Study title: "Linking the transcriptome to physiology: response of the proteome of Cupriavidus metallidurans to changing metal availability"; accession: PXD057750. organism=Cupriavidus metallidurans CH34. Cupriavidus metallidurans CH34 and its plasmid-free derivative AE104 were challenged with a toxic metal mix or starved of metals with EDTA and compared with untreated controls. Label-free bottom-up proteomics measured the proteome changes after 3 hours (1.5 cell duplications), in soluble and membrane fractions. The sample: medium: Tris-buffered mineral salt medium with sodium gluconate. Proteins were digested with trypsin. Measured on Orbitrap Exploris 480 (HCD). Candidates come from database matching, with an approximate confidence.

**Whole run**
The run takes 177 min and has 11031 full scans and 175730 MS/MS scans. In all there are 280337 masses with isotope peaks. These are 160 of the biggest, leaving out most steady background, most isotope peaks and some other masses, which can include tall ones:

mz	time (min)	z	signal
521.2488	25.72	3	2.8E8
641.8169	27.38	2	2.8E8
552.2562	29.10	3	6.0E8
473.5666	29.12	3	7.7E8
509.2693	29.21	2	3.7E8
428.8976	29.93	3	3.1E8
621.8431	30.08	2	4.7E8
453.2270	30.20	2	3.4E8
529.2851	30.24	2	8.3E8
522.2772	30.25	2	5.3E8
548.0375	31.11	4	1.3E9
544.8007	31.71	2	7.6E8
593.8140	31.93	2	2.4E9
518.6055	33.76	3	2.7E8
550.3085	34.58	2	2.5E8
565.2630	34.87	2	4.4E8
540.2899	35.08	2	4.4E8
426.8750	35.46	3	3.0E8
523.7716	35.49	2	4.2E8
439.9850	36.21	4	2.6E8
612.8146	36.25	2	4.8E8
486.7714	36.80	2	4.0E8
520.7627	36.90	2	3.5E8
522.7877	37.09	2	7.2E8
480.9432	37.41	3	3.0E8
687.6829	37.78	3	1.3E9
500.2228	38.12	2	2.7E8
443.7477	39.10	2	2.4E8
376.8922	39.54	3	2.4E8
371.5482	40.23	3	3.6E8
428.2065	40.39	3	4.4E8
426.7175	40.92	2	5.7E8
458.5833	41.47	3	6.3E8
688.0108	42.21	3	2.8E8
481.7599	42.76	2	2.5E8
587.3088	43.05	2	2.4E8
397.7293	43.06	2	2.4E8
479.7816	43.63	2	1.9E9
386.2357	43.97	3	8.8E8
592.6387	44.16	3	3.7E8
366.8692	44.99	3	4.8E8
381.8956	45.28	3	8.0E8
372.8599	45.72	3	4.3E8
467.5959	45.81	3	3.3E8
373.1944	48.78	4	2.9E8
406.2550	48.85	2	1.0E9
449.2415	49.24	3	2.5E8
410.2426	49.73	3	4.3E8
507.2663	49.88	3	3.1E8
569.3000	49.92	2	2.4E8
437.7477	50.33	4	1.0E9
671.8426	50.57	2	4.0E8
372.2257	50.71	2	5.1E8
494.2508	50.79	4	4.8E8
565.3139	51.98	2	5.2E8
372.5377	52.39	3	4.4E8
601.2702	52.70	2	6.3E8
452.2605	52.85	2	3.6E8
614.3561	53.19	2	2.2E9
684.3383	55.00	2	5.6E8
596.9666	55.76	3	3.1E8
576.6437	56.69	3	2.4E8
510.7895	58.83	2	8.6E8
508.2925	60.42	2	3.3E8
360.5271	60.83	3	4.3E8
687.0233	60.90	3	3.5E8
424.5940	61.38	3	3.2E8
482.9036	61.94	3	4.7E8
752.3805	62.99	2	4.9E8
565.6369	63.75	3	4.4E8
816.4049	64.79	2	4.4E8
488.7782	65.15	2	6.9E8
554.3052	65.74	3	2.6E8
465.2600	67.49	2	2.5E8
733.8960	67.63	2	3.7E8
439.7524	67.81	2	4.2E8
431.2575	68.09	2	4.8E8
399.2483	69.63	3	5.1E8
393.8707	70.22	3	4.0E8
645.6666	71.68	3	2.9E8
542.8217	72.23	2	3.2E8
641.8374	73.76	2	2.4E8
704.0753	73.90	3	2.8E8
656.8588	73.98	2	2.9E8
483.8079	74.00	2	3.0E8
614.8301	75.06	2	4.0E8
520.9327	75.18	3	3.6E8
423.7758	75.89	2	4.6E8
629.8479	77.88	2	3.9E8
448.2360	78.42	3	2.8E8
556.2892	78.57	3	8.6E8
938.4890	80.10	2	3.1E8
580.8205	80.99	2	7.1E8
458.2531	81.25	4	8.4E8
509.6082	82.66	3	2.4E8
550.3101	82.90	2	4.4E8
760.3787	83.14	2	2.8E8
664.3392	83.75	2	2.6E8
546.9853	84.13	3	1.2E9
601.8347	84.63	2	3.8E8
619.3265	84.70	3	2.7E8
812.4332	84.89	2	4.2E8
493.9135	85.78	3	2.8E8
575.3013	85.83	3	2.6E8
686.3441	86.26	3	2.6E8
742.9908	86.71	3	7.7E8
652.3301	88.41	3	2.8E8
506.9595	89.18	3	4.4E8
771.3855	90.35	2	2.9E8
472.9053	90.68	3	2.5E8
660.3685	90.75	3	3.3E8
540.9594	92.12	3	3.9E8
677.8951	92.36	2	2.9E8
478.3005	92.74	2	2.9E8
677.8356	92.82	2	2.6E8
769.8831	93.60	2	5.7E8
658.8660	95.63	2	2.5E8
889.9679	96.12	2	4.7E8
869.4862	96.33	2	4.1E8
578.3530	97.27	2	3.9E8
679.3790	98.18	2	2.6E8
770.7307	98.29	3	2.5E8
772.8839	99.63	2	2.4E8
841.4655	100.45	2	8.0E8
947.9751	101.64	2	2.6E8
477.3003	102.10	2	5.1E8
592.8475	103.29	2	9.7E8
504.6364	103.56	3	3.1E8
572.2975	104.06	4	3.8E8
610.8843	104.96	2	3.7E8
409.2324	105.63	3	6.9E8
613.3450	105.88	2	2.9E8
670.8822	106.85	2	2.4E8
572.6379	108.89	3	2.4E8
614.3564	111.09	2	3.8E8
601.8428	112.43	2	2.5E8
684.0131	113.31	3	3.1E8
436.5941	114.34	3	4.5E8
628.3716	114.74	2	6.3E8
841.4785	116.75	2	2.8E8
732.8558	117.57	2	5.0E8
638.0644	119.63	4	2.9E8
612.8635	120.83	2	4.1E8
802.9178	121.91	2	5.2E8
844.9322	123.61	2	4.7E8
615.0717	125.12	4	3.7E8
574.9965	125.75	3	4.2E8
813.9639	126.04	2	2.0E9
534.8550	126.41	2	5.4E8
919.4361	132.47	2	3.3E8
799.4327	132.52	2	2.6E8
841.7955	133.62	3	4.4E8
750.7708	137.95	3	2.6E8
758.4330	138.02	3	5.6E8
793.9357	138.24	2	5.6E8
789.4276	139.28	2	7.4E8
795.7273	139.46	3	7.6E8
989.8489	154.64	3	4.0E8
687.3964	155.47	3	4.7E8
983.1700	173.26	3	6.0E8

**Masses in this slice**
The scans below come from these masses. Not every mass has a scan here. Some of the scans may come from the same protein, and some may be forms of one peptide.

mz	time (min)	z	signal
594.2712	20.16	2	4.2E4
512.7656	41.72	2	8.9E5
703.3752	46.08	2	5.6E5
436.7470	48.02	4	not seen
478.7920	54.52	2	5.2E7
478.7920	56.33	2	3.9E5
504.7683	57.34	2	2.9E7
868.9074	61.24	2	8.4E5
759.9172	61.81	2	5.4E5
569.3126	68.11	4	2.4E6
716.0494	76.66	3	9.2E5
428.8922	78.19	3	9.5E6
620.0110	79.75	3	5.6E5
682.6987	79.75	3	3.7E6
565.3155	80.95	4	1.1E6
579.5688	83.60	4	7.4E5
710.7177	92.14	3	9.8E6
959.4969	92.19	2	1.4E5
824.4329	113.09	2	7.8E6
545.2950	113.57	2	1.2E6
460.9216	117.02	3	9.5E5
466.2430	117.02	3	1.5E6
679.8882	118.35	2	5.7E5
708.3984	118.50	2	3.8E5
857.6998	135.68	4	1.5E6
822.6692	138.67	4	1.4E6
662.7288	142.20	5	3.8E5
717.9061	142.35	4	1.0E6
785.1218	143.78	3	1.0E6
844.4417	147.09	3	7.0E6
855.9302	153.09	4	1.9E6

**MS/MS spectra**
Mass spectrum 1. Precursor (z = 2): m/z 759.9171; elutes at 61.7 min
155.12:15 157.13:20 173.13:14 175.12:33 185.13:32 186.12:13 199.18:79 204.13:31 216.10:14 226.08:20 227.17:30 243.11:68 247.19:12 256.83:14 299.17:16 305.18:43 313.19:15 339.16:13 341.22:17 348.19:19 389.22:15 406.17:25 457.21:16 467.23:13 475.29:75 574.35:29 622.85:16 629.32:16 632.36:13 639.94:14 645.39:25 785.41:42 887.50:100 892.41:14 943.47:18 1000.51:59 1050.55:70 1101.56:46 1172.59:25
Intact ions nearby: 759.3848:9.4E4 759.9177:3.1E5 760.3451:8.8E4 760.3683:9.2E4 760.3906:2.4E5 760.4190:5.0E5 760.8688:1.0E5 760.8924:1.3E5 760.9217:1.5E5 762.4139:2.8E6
Annotated peaks: [(186.12, "y2-H2O"), (199.18, "a2"), (204.13, "y2"), (227.17, "b2"), (243.11, "int(NQ)"), (299.17, "int(QAV)"), (305.18, "y3"), (341.22, "b3"), (406.17, "int(NQY)"), (475.29, "y5"), (574.35, "y6"), (645.39, "y7"), (887.50, "y10"), (1050.55, "y11"), (1101.56, "b11")]
Plausible peptides:
1) LINQYGGQAVGLTGK	0.99
Protein: Acetylglutamate kinase (argB, Q1LS50)

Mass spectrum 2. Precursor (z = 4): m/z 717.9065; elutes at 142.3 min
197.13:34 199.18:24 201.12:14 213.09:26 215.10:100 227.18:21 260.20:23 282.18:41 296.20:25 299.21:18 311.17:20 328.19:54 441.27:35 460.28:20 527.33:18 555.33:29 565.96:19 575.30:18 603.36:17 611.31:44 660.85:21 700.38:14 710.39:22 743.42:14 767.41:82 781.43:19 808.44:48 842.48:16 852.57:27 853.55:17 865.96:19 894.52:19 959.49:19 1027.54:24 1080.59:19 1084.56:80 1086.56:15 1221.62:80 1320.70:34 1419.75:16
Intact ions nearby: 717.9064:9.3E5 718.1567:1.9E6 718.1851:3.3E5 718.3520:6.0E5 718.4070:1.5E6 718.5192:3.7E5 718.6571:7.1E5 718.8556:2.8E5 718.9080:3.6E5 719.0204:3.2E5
Annotated peaks: [(197.13, "int(PV)"), (199.18, "int(IL-CO)"), (215.10, "b2"), (227.18, "int(IL)"), (260.20, "y2"), (296.20, "int(PVV)"), (299.21, "int(LK[+57.0215])"), (311.17, "int(NPV)"), (328.19, "b3"), (441.27, "b4"), (460.28, "y4"), (575.30, "y5"), (611.31, "y12^2"), (660.85, "y13^2"), (710.39, "y14^2"), (808.44, "y16^2"), (852.57, "b7"), (959.49, "y19^2"), (1027.54, "y10"), (1084.56, "y11"), (1221.62, "y12"), (1320.70, "y13"), (1419.75, "y14")]
Plausible peptides:
1) DVILLK[+57.0215]LVGMNPVVVHGGGPQIDEALK	0.70
2) something else	0.30
Protein: Acetylglutamate kinase (argB, Q1LS50), if the peptide is right

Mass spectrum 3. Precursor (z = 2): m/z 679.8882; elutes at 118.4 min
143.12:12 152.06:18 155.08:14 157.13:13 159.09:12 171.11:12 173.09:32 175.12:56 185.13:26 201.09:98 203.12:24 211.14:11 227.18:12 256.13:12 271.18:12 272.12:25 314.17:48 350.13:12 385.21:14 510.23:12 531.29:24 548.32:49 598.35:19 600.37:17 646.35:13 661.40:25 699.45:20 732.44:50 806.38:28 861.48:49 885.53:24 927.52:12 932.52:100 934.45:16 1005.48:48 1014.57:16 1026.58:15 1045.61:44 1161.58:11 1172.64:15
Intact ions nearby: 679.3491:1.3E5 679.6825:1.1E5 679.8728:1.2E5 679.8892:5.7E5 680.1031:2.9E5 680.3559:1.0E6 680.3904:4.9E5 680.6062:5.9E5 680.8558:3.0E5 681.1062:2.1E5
Annotated peaks: [(157.13, "int(LA-CO)"), (173.09, "a2"), (175.12, "y1"), (185.13, "int(LA)"), (201.09, "b2"), (211.14, "int(LP)"), (227.18, "int(IL)"), (271.18, "y2-NH3"), (272.12, "int(AEA)"), (314.17, "b3"), (385.21, "int(LAEA)"), (531.29, "y4-NH3"), (548.32, "y4"), (661.40, "y5"), (732.44, "y6"), (861.48, "y7"), (932.52, "y8"), (1045.61, "y9")]
Plausible peptides:
1) AEILAEALPYIR	0.99
Protein: Acetylglutamate kinase (argB, Q1LS50)

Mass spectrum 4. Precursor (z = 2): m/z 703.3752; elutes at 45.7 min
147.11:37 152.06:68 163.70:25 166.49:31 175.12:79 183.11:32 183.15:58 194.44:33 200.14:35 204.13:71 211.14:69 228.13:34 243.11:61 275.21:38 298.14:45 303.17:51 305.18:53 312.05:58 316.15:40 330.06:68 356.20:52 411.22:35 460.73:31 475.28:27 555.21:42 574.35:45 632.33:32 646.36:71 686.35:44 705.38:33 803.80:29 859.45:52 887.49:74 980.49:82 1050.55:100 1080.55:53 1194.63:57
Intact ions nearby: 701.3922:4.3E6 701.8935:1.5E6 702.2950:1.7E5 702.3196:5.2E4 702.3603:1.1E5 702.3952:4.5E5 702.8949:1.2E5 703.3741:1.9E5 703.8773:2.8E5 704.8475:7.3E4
Against scan 1, the neutral mass is about 113.08 Da lighter. Recurring here: that scan's y2, y3, y5, y6, y10 and y11. Shifted by that mass: scan 1's b3 to 228.13 (b2 here).
Annotated peaks: [(147.11, "y1"), (200.14, "a2"), (204.13, "y2"), (228.13, "b2"), (243.11, "int(GGQ)"), (305.18, "y3"), (356.20, "b3"), (475.28, "y5"), (574.35, "y6"), (887.49, "y10"), (1050.55, "y11")]
Plausible peptides:
1) INQYGGQAVGLTGK	0.99
Protein: Acetylglutamate kinase (argB, Q1LS50)

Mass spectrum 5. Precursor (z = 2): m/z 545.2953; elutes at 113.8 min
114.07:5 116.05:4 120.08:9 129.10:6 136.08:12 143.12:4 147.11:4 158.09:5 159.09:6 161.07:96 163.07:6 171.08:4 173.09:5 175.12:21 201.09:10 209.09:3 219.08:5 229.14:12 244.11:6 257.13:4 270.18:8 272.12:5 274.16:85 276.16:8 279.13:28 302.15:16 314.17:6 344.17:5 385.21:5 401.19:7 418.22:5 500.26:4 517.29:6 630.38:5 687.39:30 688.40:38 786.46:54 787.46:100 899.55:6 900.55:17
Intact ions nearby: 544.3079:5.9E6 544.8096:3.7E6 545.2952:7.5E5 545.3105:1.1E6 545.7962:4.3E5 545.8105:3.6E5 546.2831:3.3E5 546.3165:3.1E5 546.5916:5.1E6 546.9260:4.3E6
Annotated peaks: nothing assigned
Plausible peptides: no peptide assigned

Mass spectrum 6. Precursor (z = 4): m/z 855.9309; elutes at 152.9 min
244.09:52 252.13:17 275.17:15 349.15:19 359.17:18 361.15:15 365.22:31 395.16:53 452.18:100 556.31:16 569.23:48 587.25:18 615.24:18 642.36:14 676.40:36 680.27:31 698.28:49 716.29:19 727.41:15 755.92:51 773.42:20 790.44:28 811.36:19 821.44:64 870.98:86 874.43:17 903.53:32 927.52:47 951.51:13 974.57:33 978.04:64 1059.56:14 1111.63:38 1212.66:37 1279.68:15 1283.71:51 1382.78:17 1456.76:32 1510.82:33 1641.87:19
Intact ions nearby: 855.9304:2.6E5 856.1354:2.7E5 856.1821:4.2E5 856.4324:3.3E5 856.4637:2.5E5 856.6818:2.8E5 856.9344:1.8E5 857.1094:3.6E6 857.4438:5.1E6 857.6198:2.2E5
Annotated peaks: [(275.17, "y3"), (773.42, "y8"), (874.43, "b8")]
Plausible peptides:
1) ALQDDAFIPVISPIGFSDDGQAYNINADVVAGK	0.60
2) something else	0.40
Protein: Acetylglutamate kinase (argB, Q1LS50), if the peptide is right

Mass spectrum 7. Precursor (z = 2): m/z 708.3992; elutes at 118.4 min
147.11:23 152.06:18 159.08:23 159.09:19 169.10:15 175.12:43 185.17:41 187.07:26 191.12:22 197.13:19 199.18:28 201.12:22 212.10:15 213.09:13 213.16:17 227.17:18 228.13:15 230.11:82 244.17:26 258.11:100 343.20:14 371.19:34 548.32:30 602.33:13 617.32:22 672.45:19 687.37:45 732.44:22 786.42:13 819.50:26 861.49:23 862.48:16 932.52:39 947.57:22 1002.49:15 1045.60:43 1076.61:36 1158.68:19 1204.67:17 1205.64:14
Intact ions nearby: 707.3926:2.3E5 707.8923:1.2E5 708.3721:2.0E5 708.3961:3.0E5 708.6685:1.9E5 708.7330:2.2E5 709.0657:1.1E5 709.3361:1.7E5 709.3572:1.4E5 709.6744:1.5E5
Relative to scan 3, the neutral mass is about 57.02 Da heavier. The peaks in common include scan 3's y1, y4, y6, y7, y8 and y9. Moved by the same mass: scan 3's b2 to 258.11, b3 to 371.19.
Annotated peaks: [(175.12, "y1"), (199.18, "int(IL-CO)"), (227.17, "int(IL)"), (230.11, "a2"), (258.11, "b2"), (343.20, "a3"), (371.19, "b3"), (548.32, "y4"), (732.44, "y6"), (861.49, "y7"), (932.52, "y8"), (1045.60, "y9"), (1158.68, "y10")]
Plausible peptides:
1) [+57.0215]-AEILAEALPYIR	0.50
2) AE[+57.0215]ILAEALPYIR	0.20
3) something else	0.30
Protein: Acetylglutamate kinase (argB, Q1LS50), if the peptide is right

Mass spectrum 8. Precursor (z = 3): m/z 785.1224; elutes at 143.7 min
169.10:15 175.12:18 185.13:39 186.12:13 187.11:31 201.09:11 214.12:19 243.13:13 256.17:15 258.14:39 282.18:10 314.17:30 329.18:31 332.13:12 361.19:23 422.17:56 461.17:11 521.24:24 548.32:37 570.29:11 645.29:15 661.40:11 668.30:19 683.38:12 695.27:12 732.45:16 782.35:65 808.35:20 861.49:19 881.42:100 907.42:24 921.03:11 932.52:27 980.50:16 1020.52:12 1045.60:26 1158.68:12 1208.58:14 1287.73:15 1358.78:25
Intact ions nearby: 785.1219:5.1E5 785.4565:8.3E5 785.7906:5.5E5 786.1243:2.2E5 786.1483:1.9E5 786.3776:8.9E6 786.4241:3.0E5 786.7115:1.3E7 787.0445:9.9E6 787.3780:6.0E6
Compared with scan 3, this peptide measures about 994.58 Da heavier. The peaks in common include scan 3's y1, y4, y5, y6, y7, y8 and y9.
Annotated peaks: [(169.10, "b2-H2O"), (175.12, "y1"), (187.11, "b2"), (256.17, "int(AAI)"), (258.14, "b3"), (282.18, "int(IAP)"), (314.17, "int(AEI)"), (329.18, "b4"), (548.32, "y4"), (661.40, "y5"), (683.38, "int(PSLK[+57.0215]AE)"), (732.45, "y6"), (861.49, "y7"), (921.03, "y16^2"), (932.52, "y8"), (1045.60, "y9"), (1158.68, "y10"), (1287.73, "y11"), (1358.78, "y12")]
Plausible peptides:
1) SVAAIAPSLK[+57.0215]AEILAEALPYIR	0.70
2) something else	0.30
Protein: Acetylglutamate kinase (argB, Q1LS50), if the peptide is right

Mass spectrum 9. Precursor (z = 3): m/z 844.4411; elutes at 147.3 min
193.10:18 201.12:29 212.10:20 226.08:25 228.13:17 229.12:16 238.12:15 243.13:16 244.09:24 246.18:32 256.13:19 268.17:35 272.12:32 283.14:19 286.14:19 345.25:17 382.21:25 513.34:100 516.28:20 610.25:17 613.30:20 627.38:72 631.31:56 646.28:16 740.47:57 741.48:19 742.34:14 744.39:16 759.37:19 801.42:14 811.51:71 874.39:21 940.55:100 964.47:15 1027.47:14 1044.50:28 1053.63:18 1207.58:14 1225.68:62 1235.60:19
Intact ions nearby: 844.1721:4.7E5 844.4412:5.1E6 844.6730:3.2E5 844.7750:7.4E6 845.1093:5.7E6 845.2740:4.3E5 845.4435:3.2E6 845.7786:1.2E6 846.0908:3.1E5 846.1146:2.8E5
Annotated peaks: [(201.12, "int(ID-CO)"), (212.10, "int(NP)"), (226.08, "b2-H2O"), (228.13, "int(IN)"), (229.12, "int(ID)"), (238.12, "int(PGT-H2O)"), (243.13, "int(IE)"), (244.09, "b2"), (246.18, "y2"), (256.13, "int(PGT)"), (268.17, "int(PAV)"), (272.12, "int(VGD)"), (283.14, "int(NPA)"), (286.14, "int(DIG)"), (345.25, "y3"), (382.21, "int(NPAV)"), (513.34, "y5"), (516.28, "int(PGTFI)"), (627.38, "y6"), (631.31, "int(PGTFID)"), (646.28, "b6"), (740.47, "y7"), (742.34, "b7-NH3"), (759.37, "b7"), (811.51, "y8"), (874.39, "b8"), (940.55, "y9"), (1027.47, "b10-NH3"), (1044.50, "b10"), (1053.63, "y10"), (1225.68, "y12")]
Plausible peptides:
1) ENPGTFIDIGYVGDIEAINPAVVK	0.99
Protein: Acetylglutamate kinase (argB, Q1LS50)

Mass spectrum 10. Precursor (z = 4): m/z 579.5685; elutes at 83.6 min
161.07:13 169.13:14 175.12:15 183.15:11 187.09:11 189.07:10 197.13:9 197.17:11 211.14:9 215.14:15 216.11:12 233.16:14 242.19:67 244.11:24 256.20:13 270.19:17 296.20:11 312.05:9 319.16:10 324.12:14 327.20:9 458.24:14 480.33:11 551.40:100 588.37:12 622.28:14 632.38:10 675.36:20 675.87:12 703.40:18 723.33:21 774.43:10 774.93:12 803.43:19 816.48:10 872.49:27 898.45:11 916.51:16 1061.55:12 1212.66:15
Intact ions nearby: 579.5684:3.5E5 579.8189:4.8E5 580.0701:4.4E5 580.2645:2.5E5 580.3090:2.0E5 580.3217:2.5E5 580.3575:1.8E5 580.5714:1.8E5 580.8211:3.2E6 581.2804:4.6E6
Annotated peaks: [(242.19, "a2"), (296.20, "int(PVV)"), (327.20, "b3"), (458.24, "b4"), (588.37, "y5"), (675.36, "y13^2"), (703.40, "y6"), (774.43, "y15^2"), (774.93, "y15^2 13C"), (816.48, "y7"), (872.49, "y17^2"), (1212.66, "y12")]
Plausible peptides:
1) [+57.0215]-LVGMNPVVVHGGGPQIDEALKK	0.35
2) something else	0.65
Protein: Acetylglutamate kinase (argB, Q1LS50), if the peptide is right

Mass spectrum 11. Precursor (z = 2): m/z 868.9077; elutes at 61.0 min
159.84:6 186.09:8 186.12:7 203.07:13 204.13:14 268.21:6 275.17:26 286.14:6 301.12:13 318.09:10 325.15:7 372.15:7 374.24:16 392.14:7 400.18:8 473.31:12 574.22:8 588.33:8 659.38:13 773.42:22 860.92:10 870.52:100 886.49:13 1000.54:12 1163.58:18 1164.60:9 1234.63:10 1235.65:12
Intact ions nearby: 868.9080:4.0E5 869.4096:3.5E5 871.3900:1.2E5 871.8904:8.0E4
Annotated peaks: [(186.09, "int(GQ)"), (186.12, "y2-H2O"), (203.07, "b2"), (204.13, "y2"), (275.17, "y3"), (286.14, "int(ADV)"), (301.12, "int(DGQ)"), (318.09, "b3"), (372.15, "int(DGQA)"), (374.24, "y4"), (473.31, "y5"), (574.22, "b6"), (588.33, "y6"), (659.38, "y7"), (773.42, "y8"), (886.49, "y9"), (1000.54, "y10"), (1163.58, "y11"), (1234.63, "y12")]
Plausible peptides:
1) SDDGQAYNINADVVAGK	0.99
Protein: Acetylglutamate kinase (argB, Q1LS50)

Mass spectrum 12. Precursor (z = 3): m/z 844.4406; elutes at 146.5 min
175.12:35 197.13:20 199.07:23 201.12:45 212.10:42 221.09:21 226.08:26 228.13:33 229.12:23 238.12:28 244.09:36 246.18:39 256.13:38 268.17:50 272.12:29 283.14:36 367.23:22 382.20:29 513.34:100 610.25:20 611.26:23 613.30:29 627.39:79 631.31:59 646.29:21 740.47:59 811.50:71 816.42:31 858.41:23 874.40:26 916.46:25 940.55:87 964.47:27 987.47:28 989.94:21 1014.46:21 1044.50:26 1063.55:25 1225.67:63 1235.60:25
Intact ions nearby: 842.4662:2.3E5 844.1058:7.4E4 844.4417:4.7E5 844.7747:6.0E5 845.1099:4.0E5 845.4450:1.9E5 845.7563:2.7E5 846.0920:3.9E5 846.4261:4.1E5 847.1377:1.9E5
Same precursor as scan 9. The peaks in common include that scan's b10, y2, y5, y6, y7, y8, y9 and y12.
Annotated peaks: [(201.12, "int(ID-CO)"), (212.10, "int(NP)"), (221.09, "int(GY)"), (226.08, "b2-H2O"), (228.13, "int(IN)"), (229.12, "int(ID)"), (238.12, "int(PGT-H2O)"), (244.09, "b2"), (246.18, "y2"), (256.13, "int(PGT)"), (268.17, "int(PAV)"), (272.12, "int(VGD)"), (283.14, "int(NPA)"), (367.23, "int(PAVV)"), (513.34, "y5"), (627.39, "y6"), (631.31, "int(PGTFID)"), (646.29, "b6"), (740.47, "y7"), (811.50, "y8"), (874.40, "b8"), (940.55, "y9"), (987.47, "b9"), (1044.50, "b10"), (1225.67, "y12")]
Plausible peptides:
1) ENPGTFIDIGYVGDIEAINPAVVK	0.99
Protein: Acetylglutamate kinase (argB, Q1LS50)

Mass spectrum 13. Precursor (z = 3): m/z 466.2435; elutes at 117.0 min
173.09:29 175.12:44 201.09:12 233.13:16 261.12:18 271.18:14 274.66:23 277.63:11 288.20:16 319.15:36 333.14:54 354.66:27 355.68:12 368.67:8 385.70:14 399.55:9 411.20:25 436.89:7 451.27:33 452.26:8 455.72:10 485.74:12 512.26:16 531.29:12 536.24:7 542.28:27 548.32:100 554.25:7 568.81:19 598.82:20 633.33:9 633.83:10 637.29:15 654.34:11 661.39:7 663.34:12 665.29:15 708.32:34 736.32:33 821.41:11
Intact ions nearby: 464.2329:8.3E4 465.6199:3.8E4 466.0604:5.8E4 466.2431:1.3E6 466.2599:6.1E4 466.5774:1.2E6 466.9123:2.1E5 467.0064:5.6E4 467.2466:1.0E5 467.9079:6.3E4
Compared with scan 3, the neutral mass is about 37.95 Da heavier. The peaks in common include that scan's b2, y1 and y4.
Annotated peaks: [(173.09, "a2"), (175.12, "y1"), (201.09, "b2"), (233.13, "int(PY-CO)"), (261.12, "int(PY)"), (271.18, "y2-NH3"), (274.66, "y4^2"), (288.20, "y2"), (399.55, "y10^3"), (451.27, "y3"), (485.74, "y8^2"), (531.29, "y4-NH3"), (542.28, "y9^2"), (548.32, "y4"), (598.82, "y10^2"), (637.29, "a6"), (654.34, "y11-H2O^2"), (663.34, "y11^2"), (665.29, "b6"), (708.32, "a7"), (736.32, "b7")]
Plausible peptides:
1) AEILAEALPYIR with a calcium ion in place of two protons (+37.947 Da) (unlocalised)	0.90
Protein: Acetylglutamate kinase (argB, Q1LS50)

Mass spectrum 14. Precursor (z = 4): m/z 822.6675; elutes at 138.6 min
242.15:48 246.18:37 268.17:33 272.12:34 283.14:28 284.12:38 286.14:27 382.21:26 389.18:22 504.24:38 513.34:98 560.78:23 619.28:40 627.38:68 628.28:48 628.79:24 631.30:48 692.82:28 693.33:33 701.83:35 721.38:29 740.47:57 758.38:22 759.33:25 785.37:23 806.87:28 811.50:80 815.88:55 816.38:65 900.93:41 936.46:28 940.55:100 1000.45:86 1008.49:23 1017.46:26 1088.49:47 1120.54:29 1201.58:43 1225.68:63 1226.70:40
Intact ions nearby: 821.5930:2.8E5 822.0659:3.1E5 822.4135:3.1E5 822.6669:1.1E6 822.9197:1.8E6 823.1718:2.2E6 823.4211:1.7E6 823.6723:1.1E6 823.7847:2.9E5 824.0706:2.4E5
Relative to scan 9, the neutral mass is about 756.34 Da heavier. Recurring here: scan 9's y2, y5, y6, y7, y8, y9 and y12. Shifted by that mass: scan 9's b2 to 1000.45 (b8 here).
Annotated peaks: [(242.15, "b2"), (246.18, "y2"), (268.17, "int(PAV)"), (272.12, "int(VGD)"), (283.14, "int(NPA)"), (286.14, "int(DIG)"), (382.21, "int(NPAV)"), (389.18, "b3"), (513.34, "y5"), (619.28, "b11-H2O^2"), (627.38, "y6"), (628.28, "b11^2"), (631.30, "int(PGTFID)"), (692.82, "b12-H2O^2"), (693.33, "b12-H2O^2 13C"), (701.83, "b12^2"), (740.47, "y7"), (758.38, "b13^2"), (806.87, "b14-H2O^2"), (811.50, "y8"), (815.88, "b14^2"), (900.93, "b16^2"), (940.55, "y9"), (1000.45, "b8"), (1225.68, "y12")]
Plausible peptides:
1) LQM[+15.9949]PDRENPGTFIDIGYVGDIEAINPAVVK	0.99
Protein: Acetylglutamate kinase (argB, Q1LS50)

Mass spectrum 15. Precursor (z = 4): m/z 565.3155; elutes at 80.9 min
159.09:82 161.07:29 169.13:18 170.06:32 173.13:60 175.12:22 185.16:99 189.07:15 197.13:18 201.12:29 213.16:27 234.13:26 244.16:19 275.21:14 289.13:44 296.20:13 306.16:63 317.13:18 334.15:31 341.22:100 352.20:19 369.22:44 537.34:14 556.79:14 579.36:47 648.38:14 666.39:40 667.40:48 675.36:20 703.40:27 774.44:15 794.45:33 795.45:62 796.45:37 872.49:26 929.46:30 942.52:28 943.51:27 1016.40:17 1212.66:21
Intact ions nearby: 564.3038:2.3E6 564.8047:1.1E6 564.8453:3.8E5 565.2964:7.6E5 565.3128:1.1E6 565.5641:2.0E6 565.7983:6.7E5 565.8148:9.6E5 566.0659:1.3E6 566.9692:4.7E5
Annotated peaks: [(185.16, "a2"), (213.16, "b2"), (275.21, "y2"), (296.20, "int(PVV)"), (675.36, "y13^2"), (703.40, "y6"), (774.44, "y15^2"), (872.49, "y17^2"), (1212.66, "y12")]
Plausible peptides:
1) LVGMNPVVVHGGGPQIDEALKK	0.90
Protein: Acetylglutamate kinase (argB, Q1LS50)
Further peaks fit a co-eluting peptide: WFQSPIPPR, 2+, precursor 564.30. Ions: y1 175.12, b2 334.15, y3 369.22, y5 579.36, y6 666.39, y7 794.45

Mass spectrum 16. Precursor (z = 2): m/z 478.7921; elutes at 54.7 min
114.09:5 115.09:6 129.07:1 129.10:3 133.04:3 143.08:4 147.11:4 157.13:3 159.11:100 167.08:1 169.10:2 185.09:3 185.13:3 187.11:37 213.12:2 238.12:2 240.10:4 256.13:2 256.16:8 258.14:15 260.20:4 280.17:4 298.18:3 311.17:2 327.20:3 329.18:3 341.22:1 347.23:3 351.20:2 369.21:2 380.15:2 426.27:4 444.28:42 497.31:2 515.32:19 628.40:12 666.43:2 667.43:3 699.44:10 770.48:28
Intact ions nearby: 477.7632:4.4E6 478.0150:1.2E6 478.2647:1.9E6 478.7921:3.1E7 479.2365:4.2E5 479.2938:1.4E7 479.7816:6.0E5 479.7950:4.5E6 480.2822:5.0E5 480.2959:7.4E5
Annotated peaks: [(115.09, "int(AA-CO)"), (129.10, "y1-H2O"), (143.08, "int(AA)"), (147.11, "y1"), (157.13, "int(AI-CO)"), (159.11, "a2"), (167.08, "int(PS-H2O)"), (169.10, "b2-H2O"), (185.09, "int(PS)"), (185.13, "int(AI)"), (187.11, "b2"), (238.12, "int(APS-H2O)"), (256.13, "int(APS)"), (256.16, "int(AAI)"), (258.14, "b3"), (260.20, "y2"), (280.17, "int(PSL-H2O)"), (298.18, "int(PSL)"), (311.17, "b4-H2O"), (327.20, "int(AAIA)"), (329.18, "b4"), (341.22, "y7-H2O^2"), (347.23, "y3"), (369.21, "int(IAPS)"), (426.27, "y4-H2O"), (444.28, "y4"), (497.31, "y5-H2O"), (515.32, "y5"), (628.40, "y6"), (699.44, "y7"), (770.48, "y8")]
Plausible peptides:
1) SVAAIAPSLK	0.99
Protein: Acetylglutamate kinase (argB, Q1LS50)

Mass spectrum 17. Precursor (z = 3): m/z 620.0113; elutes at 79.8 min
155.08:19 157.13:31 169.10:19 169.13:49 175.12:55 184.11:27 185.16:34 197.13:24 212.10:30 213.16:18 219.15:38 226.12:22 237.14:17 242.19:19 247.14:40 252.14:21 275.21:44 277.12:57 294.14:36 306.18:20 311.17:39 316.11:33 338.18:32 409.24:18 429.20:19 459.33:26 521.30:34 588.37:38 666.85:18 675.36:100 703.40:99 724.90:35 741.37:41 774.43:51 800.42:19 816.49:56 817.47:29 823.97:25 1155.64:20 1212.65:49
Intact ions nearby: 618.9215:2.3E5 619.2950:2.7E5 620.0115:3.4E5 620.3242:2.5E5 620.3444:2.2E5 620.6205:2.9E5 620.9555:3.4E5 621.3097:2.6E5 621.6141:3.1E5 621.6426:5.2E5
Compared with scan 15, this peptide measures about 400.22 Da lighter. Recurring here: that scan's y2, y12, y13^2 and y15^2.
Annotated peaks: [(155.08, "int(GP)"), (169.13, "int(PV-CO)"), (184.11, "a2"), (197.13, "int(PV)"), (212.10, "b2"), (226.12, "int(PQ)"), (237.14, "int(VH)"), (242.19, "int(LK)"), (275.21, "y2"), (294.14, "b3-NH3"), (311.17, "b3"), (316.11, "int(DEA)"), (429.20, "int(IDEA)"), (459.33, "y4"), (521.30, "y9^2"), (588.37, "y5"), (666.85, "y13-NH3^2"), (675.36, "y13^2"), (703.40, "b7"), (724.90, "y14^2"), (774.43, "y15^2"), (800.42, "b9-NH3"), (816.49, "y7"), (823.97, "y16^2"), (1155.64, "b12"), (1212.65, "y12")]
Plausible peptides:
1) NPVVVHGGGPQIDEALKK	0.99
Protein: Acetylglutamate kinase (argB, Q1LS50)

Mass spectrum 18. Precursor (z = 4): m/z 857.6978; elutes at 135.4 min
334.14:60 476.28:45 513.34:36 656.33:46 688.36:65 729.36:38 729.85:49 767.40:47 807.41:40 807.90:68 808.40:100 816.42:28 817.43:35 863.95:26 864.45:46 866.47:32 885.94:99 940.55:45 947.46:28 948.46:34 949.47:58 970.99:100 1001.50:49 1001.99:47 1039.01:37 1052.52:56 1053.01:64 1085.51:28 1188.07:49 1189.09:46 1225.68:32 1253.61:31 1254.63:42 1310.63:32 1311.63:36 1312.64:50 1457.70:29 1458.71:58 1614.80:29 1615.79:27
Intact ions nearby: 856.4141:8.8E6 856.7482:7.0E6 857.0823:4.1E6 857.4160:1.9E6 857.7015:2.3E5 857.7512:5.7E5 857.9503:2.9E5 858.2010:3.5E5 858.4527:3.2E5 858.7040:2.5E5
Against scan 9, the neutral mass is about 896.46 Da heavier. The peaks in common include that scan's y5, y9 and y12.
Annotated peaks: [(513.34, "y5"), (885.94, "b15^2"), (940.55, "y9"), (970.99, "b17^2"), (1052.52, "b18^2"), (1188.07, "b21^2"), (1225.68, "y12")]
Plausible peptides:
1) RLQMPDRENPGTFIDIGYVGDIEAINPAVVK	0.60
2) something else	0.40
Protein: Acetylglutamate kinase (argB, Q1LS50), if the peptide is right

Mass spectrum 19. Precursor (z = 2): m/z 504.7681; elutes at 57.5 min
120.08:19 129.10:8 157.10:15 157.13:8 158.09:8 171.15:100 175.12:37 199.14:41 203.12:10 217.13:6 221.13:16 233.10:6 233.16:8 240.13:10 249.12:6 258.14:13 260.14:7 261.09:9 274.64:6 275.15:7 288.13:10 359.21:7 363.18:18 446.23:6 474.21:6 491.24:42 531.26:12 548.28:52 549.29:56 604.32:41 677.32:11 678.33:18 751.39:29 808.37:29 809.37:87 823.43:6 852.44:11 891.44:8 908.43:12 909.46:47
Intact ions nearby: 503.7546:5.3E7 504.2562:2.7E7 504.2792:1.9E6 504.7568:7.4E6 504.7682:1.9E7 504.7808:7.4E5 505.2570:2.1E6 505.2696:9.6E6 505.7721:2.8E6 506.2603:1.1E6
Annotated peaks: [(120.08, "immonium F"), (129.10, "a2"), (157.10, "b2"), (158.09, "y1-NH3"), (175.12, "y1"), (240.13, "b3-H2O"), (258.14, "b3"), (363.18, "y3"), (446.23, "y8-H2O^2"), (474.21, "y4-NH3"), (491.24, "y4"), (604.32, "y5"), (751.39, "y6"), (852.44, "y7"), (891.44, "y8-H2O"), (909.46, "y8")]
Plausible peptides:
1) VGTFIQGMR	0.99
Protein: Acetylglutamate kinase (argB, Q1LS50)

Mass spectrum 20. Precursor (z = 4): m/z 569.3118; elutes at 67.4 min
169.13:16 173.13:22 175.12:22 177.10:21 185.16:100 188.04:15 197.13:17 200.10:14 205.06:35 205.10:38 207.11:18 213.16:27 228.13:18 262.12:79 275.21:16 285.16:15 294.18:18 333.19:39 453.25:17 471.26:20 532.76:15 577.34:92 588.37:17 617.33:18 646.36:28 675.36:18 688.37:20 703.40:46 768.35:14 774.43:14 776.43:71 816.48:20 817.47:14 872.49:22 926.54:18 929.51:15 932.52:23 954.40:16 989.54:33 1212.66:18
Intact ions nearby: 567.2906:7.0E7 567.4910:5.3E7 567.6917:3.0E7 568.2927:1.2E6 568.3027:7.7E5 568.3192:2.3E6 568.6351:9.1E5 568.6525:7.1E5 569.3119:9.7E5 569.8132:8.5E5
Relative to scan 15, the neutral mass is about 15.99 Da heavier. Recurring here: that scan's b2, y2, y6, y12, y13^2, y15^2 and y17^2.
Annotated peaks: [(185.16, "a2"), (213.16, "b2"), (275.21, "y2"), (588.37, "y5"), (617.33, "b13^2"), (675.36, "y13^2"), (703.40, "y6"), (774.43, "y15^2"), (816.48, "y7"), (872.49, "y17^2"), (929.51, "y18^2"), (1212.66, "y12")]
Plausible peptides:
1) LVGM[+15.9949]NPVVVHGGGPQIDEALKK	0.99
Protein: Acetylglutamate kinase (argB, Q1LS50)

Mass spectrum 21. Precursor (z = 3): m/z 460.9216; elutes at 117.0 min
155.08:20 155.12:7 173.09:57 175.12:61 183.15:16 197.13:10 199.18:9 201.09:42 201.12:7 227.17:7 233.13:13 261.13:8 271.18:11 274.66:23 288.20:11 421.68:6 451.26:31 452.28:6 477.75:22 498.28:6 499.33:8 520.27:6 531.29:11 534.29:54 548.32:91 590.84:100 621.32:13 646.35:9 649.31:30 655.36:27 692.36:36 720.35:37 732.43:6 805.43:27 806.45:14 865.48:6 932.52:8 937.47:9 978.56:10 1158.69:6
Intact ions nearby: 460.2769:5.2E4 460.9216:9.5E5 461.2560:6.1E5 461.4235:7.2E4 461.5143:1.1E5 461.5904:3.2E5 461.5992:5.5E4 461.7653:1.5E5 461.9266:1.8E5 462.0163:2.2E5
Relative to scan 3, this peptide measures about 21.98 Da heavier. Recurring here: scan 3's b2, y1 and y4.
Annotated peaks: [(173.09, "a2"), (175.12, "y1"), (199.18, "int(IL-CO)"), (201.09, "b2"), (227.17, "int(IL)"), (271.18, "y2-NH3"), (274.66, "y4^2"), (288.20, "y2"), (451.26, "y3"), (477.75, "y8^2"), (531.29, "y4-NH3"), (534.29, "y9^2"), (548.32, "y4"), (590.84, "y10^2"), (621.32, "a6"), (646.35, "y11-H2O^2"), (649.31, "b6"), (655.36, "y11^2"), (692.36, "a7"), (720.35, "b7"), (937.47, "y8-NH3")]
Plausible peptides:
1) AEILAEALPYIR with a sodium ion in place of a proton (+21.982 Da) (unlocalised)	0.90
Protein: Acetylglutamate kinase (argB, Q1LS50)

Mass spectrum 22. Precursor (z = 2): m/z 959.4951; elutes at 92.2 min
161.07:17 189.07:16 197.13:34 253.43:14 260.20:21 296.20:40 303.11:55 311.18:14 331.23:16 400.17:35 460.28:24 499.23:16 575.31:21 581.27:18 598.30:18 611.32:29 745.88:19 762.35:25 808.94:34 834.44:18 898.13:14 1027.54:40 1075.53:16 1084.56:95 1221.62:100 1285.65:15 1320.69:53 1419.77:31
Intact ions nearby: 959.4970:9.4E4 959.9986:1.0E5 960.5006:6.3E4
Annotated peaks: [(161.07, "a2"), (189.07, "b2"), (197.13, "int(PV)"), (260.20, "y2"), (296.20, "int(PVV)"), (303.11, "b3"), (331.23, "y3"), (400.17, "b4"), (460.28, "y4"), (499.23, "b5"), (575.31, "y5"), (581.27, "b6-NH3"), (598.30, "b6"), (611.32, "y12^2"), (834.44, "b8"), (1027.54, "y10"), (1084.56, "y11"), (1221.62, "y12"), (1320.69, "y13"), (1419.77, "y14")]
Plausible peptides:
1) GMNPVVVHGGGPQIDEALK	0.99
Protein: Acetylglutamate kinase (argB, Q1LS50)

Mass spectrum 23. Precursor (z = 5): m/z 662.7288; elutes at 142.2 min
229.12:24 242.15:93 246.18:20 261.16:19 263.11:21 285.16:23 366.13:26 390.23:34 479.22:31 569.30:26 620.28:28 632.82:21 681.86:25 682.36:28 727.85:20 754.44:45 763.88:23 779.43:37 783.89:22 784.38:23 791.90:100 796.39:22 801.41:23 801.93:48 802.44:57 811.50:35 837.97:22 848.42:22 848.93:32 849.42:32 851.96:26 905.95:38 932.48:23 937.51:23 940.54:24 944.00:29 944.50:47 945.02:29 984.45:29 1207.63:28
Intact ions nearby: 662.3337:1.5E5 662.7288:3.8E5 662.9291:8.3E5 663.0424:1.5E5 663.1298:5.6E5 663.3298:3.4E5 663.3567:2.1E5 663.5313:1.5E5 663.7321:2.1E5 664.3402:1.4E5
Annotated peaks: [(242.15, "b2"), (246.18, "y2"), (681.86, "y13^2"), (682.36, "y13^2 13C"), (791.90, "y15^2"), (811.50, "y8"), (905.95, "y17^2"), (940.54, "y9"), (984.45, "b8")]
Plausible peptides:
1) LQMPDRENPGTFIDIGYVGDIEAINPAVVK with a calcium ion in place of two protons (+37.947 Da) (unlocalised)	0.40
2) something else	0.60
Protein: Acetylglutamate kinase (argB, Q1LS50), if the peptide is right

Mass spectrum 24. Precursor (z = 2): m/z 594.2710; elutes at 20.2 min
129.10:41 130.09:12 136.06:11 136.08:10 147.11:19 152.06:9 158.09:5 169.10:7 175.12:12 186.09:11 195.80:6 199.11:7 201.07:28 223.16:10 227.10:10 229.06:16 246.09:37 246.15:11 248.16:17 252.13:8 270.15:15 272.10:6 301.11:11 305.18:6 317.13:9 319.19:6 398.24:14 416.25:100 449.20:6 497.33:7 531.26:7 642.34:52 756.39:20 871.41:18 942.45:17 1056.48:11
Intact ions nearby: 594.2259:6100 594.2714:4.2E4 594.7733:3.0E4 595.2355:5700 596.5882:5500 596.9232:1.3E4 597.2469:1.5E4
Annotated peaks: [(129.10, "y1-H2O"), (130.09, "y1-NH3"), (147.11, "y1"), (158.09, "int(NA-CO)"), (169.10, "int(PA)"), (186.09, "int(NA)"), (199.11, "int(PE-CO)"), (227.10, "int(PE)"), (229.06, "b2-NH3"), (246.09, "b2"), (248.16, "y2"), (252.13, "int(PAT-H2O)"), (270.15, "int(PAT)"), (301.11, "int(NAD)"), (317.13, "b3"), (319.19, "y3"), (398.24, "y4-H2O"), (416.25, "y4"), (642.34, "y6"), (756.39, "y7"), (871.41, "y8"), (942.45, "y9"), (1056.48, "y10")]
Plausible peptides:
1) MNADNPEPATK	0.99
Protein: Acetylglutamate kinase (argB, Q1LS50)

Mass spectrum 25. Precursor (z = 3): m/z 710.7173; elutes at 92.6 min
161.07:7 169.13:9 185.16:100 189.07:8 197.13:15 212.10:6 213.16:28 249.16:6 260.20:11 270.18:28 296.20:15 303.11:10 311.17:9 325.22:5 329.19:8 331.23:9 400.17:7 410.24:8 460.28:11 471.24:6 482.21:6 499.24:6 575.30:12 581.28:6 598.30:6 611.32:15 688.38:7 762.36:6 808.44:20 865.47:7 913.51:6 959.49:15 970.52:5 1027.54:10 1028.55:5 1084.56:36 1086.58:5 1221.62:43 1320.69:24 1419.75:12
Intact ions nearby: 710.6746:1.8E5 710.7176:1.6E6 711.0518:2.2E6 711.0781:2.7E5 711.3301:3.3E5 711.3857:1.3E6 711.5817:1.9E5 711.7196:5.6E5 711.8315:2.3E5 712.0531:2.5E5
Against scan 15, the neutral mass is about 128.10 Da lighter. Recurring here: that scan's b2. Moved by the same mass, divided by the ion's charge: that scan's y6 to 575.30 (y5 here), y12 to 1084.56 (y11 here), y13^2 to 611.32 (y12^2 here), y17^2 to 808.44 (y16^2 here).
Annotated peaks: [(161.07, "int(GM-CO)"), (169.13, "int(PV-CO)"), (185.16, "a2"), (189.07, "int(GM)"), (197.13, "int(PV)"), (212.10, "int(NP)"), (213.16, "b2"), (260.20, "y2"), (270.18, "b3"), (296.20, "int(PVV)"), (303.11, "int(GMN)"), (311.17, "int(NPV)"), (331.23, "y3"), (400.17, "int(GMNP)"), (410.24, "int(NPVV)"), (460.28, "y4"), (575.30, "y5"), (611.32, "y12^2"), (688.38, "y6"), (808.44, "y16^2"), (865.47, "y17^2"), (913.51, "y8"), (959.49, "y19^2"), (970.52, "y9"), (1027.54, "y10"), (1084.56, "y11"), (1086.58, "b11-NH3"), (1221.62, "y12"), (1320.69, "y13"), (1419.75, "y14")]
Plausible peptides:
1) LVGMNPVVVHGGGPQIDEALK	0.99
Protein: Acetylglutamate kinase (argB, Q1LS50)

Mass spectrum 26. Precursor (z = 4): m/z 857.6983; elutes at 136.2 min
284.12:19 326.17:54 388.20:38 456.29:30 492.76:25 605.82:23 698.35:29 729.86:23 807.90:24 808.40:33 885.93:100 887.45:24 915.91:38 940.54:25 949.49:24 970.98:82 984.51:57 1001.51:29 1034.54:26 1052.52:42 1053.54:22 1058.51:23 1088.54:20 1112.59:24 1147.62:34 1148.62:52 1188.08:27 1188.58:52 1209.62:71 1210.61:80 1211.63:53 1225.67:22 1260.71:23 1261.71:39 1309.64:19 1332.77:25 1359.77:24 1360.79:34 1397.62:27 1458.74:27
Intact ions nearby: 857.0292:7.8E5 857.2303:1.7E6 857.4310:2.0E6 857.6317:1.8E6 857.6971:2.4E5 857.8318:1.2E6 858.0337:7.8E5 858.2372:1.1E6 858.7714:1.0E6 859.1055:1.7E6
Compared with scan 14, the neutral mass is about 140.12 Da heavier. Recurring here: that scan's y9 and y12. Shifted by that mass, divided by the ion's charge: scan 14's b11^2 to 698.35 (b12^2 here), b14^2 to 885.93 (b15^2 here), b16^2 to 970.98 (b17^2 here).
Annotated peaks: [(698.35, "b12^2"), (885.93, "b15^2"), (940.54, "y9"), (970.98, "b17^2"), (1052.52, "b18^2"), (1053.54, "y29^3"), (1188.08, "b21^2"), (1188.58, "b21^2 13C"), (1225.67, "y12")]
Plausible peptides:
1) RLQMPDRENPGTFIDIGYVGDIEAINPAVVK	0.90
Protein: Acetylglutamate kinase (argB, Q1LS50)

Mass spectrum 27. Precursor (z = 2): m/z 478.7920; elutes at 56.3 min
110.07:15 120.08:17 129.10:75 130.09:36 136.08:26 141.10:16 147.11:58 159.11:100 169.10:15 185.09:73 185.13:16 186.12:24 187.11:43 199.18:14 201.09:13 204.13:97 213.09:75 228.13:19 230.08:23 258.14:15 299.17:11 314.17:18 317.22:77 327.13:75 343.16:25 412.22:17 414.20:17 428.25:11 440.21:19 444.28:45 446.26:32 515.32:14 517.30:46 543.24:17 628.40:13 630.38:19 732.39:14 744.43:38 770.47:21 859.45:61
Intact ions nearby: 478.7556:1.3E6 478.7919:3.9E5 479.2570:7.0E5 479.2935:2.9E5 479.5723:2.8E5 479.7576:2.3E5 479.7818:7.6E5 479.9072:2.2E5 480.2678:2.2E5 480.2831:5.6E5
Same precursor as scan 16, but 2 min later. The peaks in common include scan 16's b2, b3, y1, y4, y5, y6 and y8.
Annotated peaks: [(129.10, "y1-H2O"), (130.09, "y1-NH3"), (147.11, "y1"), (159.11, "a2"), (169.10, "b2-H2O"), (187.11, "b2"), (258.14, "b3"), (444.28, "y4"), (515.32, "y5"), (628.40, "y6"), (770.47, "y8")]
Plausible peptides:
1) SVAAIAPSLK	0.99
Protein: Acetylglutamate kinase (argB, Q1LS50)

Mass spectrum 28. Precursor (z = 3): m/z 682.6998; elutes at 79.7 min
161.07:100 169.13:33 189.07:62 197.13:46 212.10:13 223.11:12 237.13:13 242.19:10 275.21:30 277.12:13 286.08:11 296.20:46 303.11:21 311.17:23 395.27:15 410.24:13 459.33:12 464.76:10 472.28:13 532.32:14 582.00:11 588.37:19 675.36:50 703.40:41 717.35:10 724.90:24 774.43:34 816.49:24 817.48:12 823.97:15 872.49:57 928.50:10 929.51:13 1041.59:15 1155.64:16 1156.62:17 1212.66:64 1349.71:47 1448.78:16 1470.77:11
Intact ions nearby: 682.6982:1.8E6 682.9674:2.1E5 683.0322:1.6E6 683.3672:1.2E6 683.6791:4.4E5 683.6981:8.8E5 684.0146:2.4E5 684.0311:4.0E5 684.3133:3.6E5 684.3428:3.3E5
Against scan 22, this peptide measures about 128.10 Da heavier. The peaks in common include that scan's b2 and b3. Shifted by that mass: scan 22's y3 to 459.33 (y4 here), y4 to 588.37 (y5 here), y5 to 703.40 (y6 here), y10 to 1155.64 (y11 here), y11 to 1212.66 (y12 here).
Annotated peaks: [(161.07, "a2"), (169.13, "int(PV-CO)"), (189.07, "b2"), (197.13, "int(PV)"), (212.10, "int(NP)"), (237.13, "int(VH)"), (242.19, "int(LK)"), (275.21, "y2"), (286.08, "b3-NH3"), (296.20, "int(PVV)"), (303.11, "b3"), (311.17, "int(NPV)"), (395.27, "int(PVVV)"), (410.24, "int(NPVV)"), (459.33, "y4"), (532.32, "int(PVVVH)"), (582.00, "y17^3"), (588.37, "y5"), (675.36, "y13^2"), (703.40, "y6"), (724.90, "y14^2"), (774.43, "y15^2"), (816.49, "y7"), (823.97, "y16^2"), (872.49, "y17^2"), (929.51, "y18^2"), (1041.59, "y9"), (1155.64, "y11"), (1212.66, "y12"), (1349.71, "y13"), (1448.78, "y14")]
Plausible peptides:
1) GMNPVVVHGGGPQIDEALKK	0.99
Protein: Acetylglutamate kinase (argB, Q1LS50)

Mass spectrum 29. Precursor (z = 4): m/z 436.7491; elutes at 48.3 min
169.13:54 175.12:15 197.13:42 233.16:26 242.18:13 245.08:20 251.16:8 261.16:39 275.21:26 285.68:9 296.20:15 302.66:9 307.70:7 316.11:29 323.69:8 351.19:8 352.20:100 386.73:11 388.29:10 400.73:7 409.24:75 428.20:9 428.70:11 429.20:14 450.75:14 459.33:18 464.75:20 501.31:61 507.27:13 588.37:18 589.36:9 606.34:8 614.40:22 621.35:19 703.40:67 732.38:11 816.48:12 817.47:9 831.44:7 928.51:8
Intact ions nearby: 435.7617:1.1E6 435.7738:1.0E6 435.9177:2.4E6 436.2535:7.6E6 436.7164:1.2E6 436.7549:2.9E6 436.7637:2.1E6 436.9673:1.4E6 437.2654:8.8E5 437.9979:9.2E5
Against scan 17, the neutral mass is about 114.04 Da lighter. Recurring here: that scan's y2, y4, y5 and y7. Shifted by that mass: that scan's b3 to 197.13 (b2 here).
Annotated peaks: [(169.13, "a2"), (197.13, "b2"), (242.18, "int(LK)"), (245.08, "int(DE)"), (275.21, "y2"), (285.68, "y5-H2O^2"), (296.20, "b3"), (316.11, "int(DEA)"), (323.69, "b7^2"), (352.20, "b8^2"), (388.29, "y3"), (400.73, "b9^2"), (429.20, "int(IDEA)"), (459.33, "y4"), (464.75, "b10^2"), (588.37, "y5"), (703.40, "b8"), (816.48, "y7"), (928.51, "b10")]
Plausible peptides:
1) PVVVHGGGPQIDEALKK	0.99
Protein: Acetylglutamate kinase (argB, Q1LS50)

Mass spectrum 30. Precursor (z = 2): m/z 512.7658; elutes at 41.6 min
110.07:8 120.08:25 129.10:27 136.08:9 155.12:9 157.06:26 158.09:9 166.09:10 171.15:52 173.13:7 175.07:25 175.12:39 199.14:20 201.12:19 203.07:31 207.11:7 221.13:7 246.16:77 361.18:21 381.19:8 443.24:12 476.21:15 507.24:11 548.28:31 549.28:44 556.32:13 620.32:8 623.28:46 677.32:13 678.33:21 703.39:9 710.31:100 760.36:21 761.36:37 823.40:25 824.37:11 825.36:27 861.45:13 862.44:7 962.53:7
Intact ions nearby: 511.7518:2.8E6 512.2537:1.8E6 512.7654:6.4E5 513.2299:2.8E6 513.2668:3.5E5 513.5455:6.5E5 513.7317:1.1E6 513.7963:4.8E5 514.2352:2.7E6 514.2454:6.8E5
Against scan 19, this peptide measures about 16.00 Da heavier. Shared peaks include scan 19's y1. Moved by the same mass: that scan's y4 to 507.24, y5 to 620.32.
Annotated peaks: [(120.08, "immonium F"), (129.10, "a2"), (158.09, "y1-NH3"), (175.12, "y1"), (443.24, "y4-CH4SO"), (507.24, "y4"), (556.32, "y5-CH4SO"), (620.32, "y5"), (703.39, "b7")]
Plausible peptides:
1) VGTFIQGM[+15.9949]R	0.90
Protein: Acetylglutamate kinase (argB, Q1LS50)
Further peaks fit a co-eluting peptide: SDLSFDDAR, 2+, precursor 513.23. Ions: b2 203.07, y2 246.16, y3 361.18, y4 476.21, y5 623.28, y6 710.31, y7 823.40

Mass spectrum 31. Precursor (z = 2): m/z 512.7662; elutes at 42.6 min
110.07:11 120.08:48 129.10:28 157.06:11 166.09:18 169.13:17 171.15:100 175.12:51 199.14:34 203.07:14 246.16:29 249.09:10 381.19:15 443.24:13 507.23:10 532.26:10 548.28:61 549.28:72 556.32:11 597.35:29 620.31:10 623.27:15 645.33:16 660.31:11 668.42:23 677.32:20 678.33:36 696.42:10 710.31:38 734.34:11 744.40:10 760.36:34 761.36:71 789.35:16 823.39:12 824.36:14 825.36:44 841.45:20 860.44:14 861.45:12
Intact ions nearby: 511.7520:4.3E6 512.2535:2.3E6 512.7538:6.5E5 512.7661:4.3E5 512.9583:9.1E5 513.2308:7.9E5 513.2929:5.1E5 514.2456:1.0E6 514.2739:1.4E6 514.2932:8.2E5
Same precursor as scan 30. Recurring here: scan 30's y1, y4 and y5.
Annotated peaks: [(120.08, "immonium F"), (129.10, "a2"), (175.12, "y1"), (443.24, "y4-CH4SO"), (507.23, "y4"), (556.32, "y5-CH4SO"), (620.31, "y5"), (861.45, "y8-CH4SO")]
Plausible peptides:
1) VGTFIQGM[+15.9949]R	0.90
Protein: Acetylglutamate kinase (argB, Q1LS50)
Further peaks fit a co-eluting peptide: RIAAGAGVPVQEVNR, 3+, precursor 512.96. Ions: b7 597.35, y5 645.33, b8 696.42, y6 744.40, y7 841.45

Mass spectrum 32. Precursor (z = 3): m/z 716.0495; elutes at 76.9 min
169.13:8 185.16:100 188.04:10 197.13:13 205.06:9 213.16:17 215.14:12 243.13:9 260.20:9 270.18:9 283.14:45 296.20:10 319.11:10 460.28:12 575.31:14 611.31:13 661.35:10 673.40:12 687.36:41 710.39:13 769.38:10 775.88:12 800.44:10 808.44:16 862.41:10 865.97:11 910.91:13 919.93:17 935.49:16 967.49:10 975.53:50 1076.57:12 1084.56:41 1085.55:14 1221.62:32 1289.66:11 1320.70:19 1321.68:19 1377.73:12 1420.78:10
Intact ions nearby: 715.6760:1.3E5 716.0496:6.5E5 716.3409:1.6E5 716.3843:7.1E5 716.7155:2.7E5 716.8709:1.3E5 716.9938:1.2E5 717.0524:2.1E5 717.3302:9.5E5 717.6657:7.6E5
Compared with scan 25, the neutral mass is about 16.00 Da heavier. The peaks in common include scan 25's y2, y4, y5, y11, y12, y12^2, y13 and y16^2. Moved by the same mass, divided by the ion's charge: scan 25's y19^2 to 967.49.
Annotated peaks: [(169.13, "int(PV-CO)"), (185.16, "a2"), (197.13, "int(PV)"), (205.06, "int(GM[+15.9949])"), (213.16, "b2"), (260.20, "y2"), (270.18, "b3"), (296.20, "int(PVV)"), (319.11, "int(GM[+15.9949]N)"), (460.28, "y4"), (575.31, "y5"), (611.31, "y12^2"), (710.39, "y14^2"), (808.44, "y16^2"), (935.49, "y19-CH4SO^2"), (967.49, "y19^2"), (1084.56, "y11"), (1221.62, "y12"), (1320.70, "y13")]
Plausible peptides:
1) LVGM[+15.9949]NPVVVHGGGPQIDEALK	0.99
Protein: Acetylglutamate kinase (argB, Q1LS50)

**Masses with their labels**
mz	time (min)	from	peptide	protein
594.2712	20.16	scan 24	MNADNPEPATK	argB
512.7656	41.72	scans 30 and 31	VGTFIQGM[+15.9949]R	argB
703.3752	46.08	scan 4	INQYGGQAVGLTGK	argB
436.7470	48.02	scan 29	PVVVHGGGPQIDEALKK	argB
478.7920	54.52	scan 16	SVAAIAPSLK	argB
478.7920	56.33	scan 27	SVAAIAPSLK	argB
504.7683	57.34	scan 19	VGTFIQGMR	argB
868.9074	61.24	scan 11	SDDGQAYNINADVVAGK	argB
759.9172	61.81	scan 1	LINQYGGQAVGLTGK	argB
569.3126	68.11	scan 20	LVGM[+15.9949]NPVVVHGGGPQIDEALKK	argB
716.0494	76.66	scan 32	LVGM[+15.9949]NPVVVHGGGPQIDEALK	argB
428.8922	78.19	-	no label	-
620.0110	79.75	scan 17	NPVVVHGGGPQIDEALKK	argB
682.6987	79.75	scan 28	GMNPVVVHGGGPQIDEALKK	argB
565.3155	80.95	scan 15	LVGMNPVVVHGGGPQIDEALKK	argB
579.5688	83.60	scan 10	[+57.0215]-LVGMNPVVVHGGGPQIDEALKK (only a guess)	argB, if the peptide is right
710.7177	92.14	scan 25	LVGMNPVVVHGGGPQIDEALK	argB
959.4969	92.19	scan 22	GMNPVVVHGGGPQIDEALK	argB
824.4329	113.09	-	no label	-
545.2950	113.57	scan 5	no label	-
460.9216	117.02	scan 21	AEILAEALPYIR, carrying a sodium ion in place of a proton (+21.982 Da) at an undetermined site	argB
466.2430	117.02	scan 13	AEILAEALPYIR with a calcium ion in place of two protons (+37.947 Da); the site is not settled	argB
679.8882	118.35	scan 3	AEILAEALPYIR	argB
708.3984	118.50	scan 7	[+57.0215]-AEILAEALPYIR (uncertain)	argB, if the peptide is right
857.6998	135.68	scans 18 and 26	RLQMPDRENPGTFIDIGYVGDIEAINPAVVK	argB
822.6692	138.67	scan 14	LQM[+15.9949]PDRENPGTFIDIGYVGDIEAINPAVVK	argB
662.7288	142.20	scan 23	LQMPDRENPGTFIDIGYVGDIEAINPAVVK + a calcium ion in place of two protons (+37.947 Da) (site open) (only a guess)	argB, if the peptide is right
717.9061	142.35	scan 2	DVILLK[+57.0215]LVGMNPVVVHGGGPQIDEALK (uncertain)	argB, if the peptide is right
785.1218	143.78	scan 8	SVAAIAPSLK[+57.0215]AEILAEALPYIR (uncertain)	argB, if the peptide is right
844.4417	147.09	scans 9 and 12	ENPGTFIDIGYVGDIEAINPAVVK	argB
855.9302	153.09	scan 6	ALQDDAFIPVISPIGFSDDGQAYNINADVVAGK (uncertain)	argB, if the peptide is right

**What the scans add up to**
- Scans 1, 3, 4, 9, 11, 12, 13, 14, 15, 16, 17, 19, 20, 21, 22, 24, 25, 26, 27, 28, 29, 30, 31 and 32: 16 peptides of Acetylglutamate kinase (argB, Q1LS50). These scans cover residues 5-37, 71-92, 96-104, 129-143, 152-182 and 199-215 of its 309 residues. Scans 2, 6, 7, 8, 10, 18 and 23 may belong here too.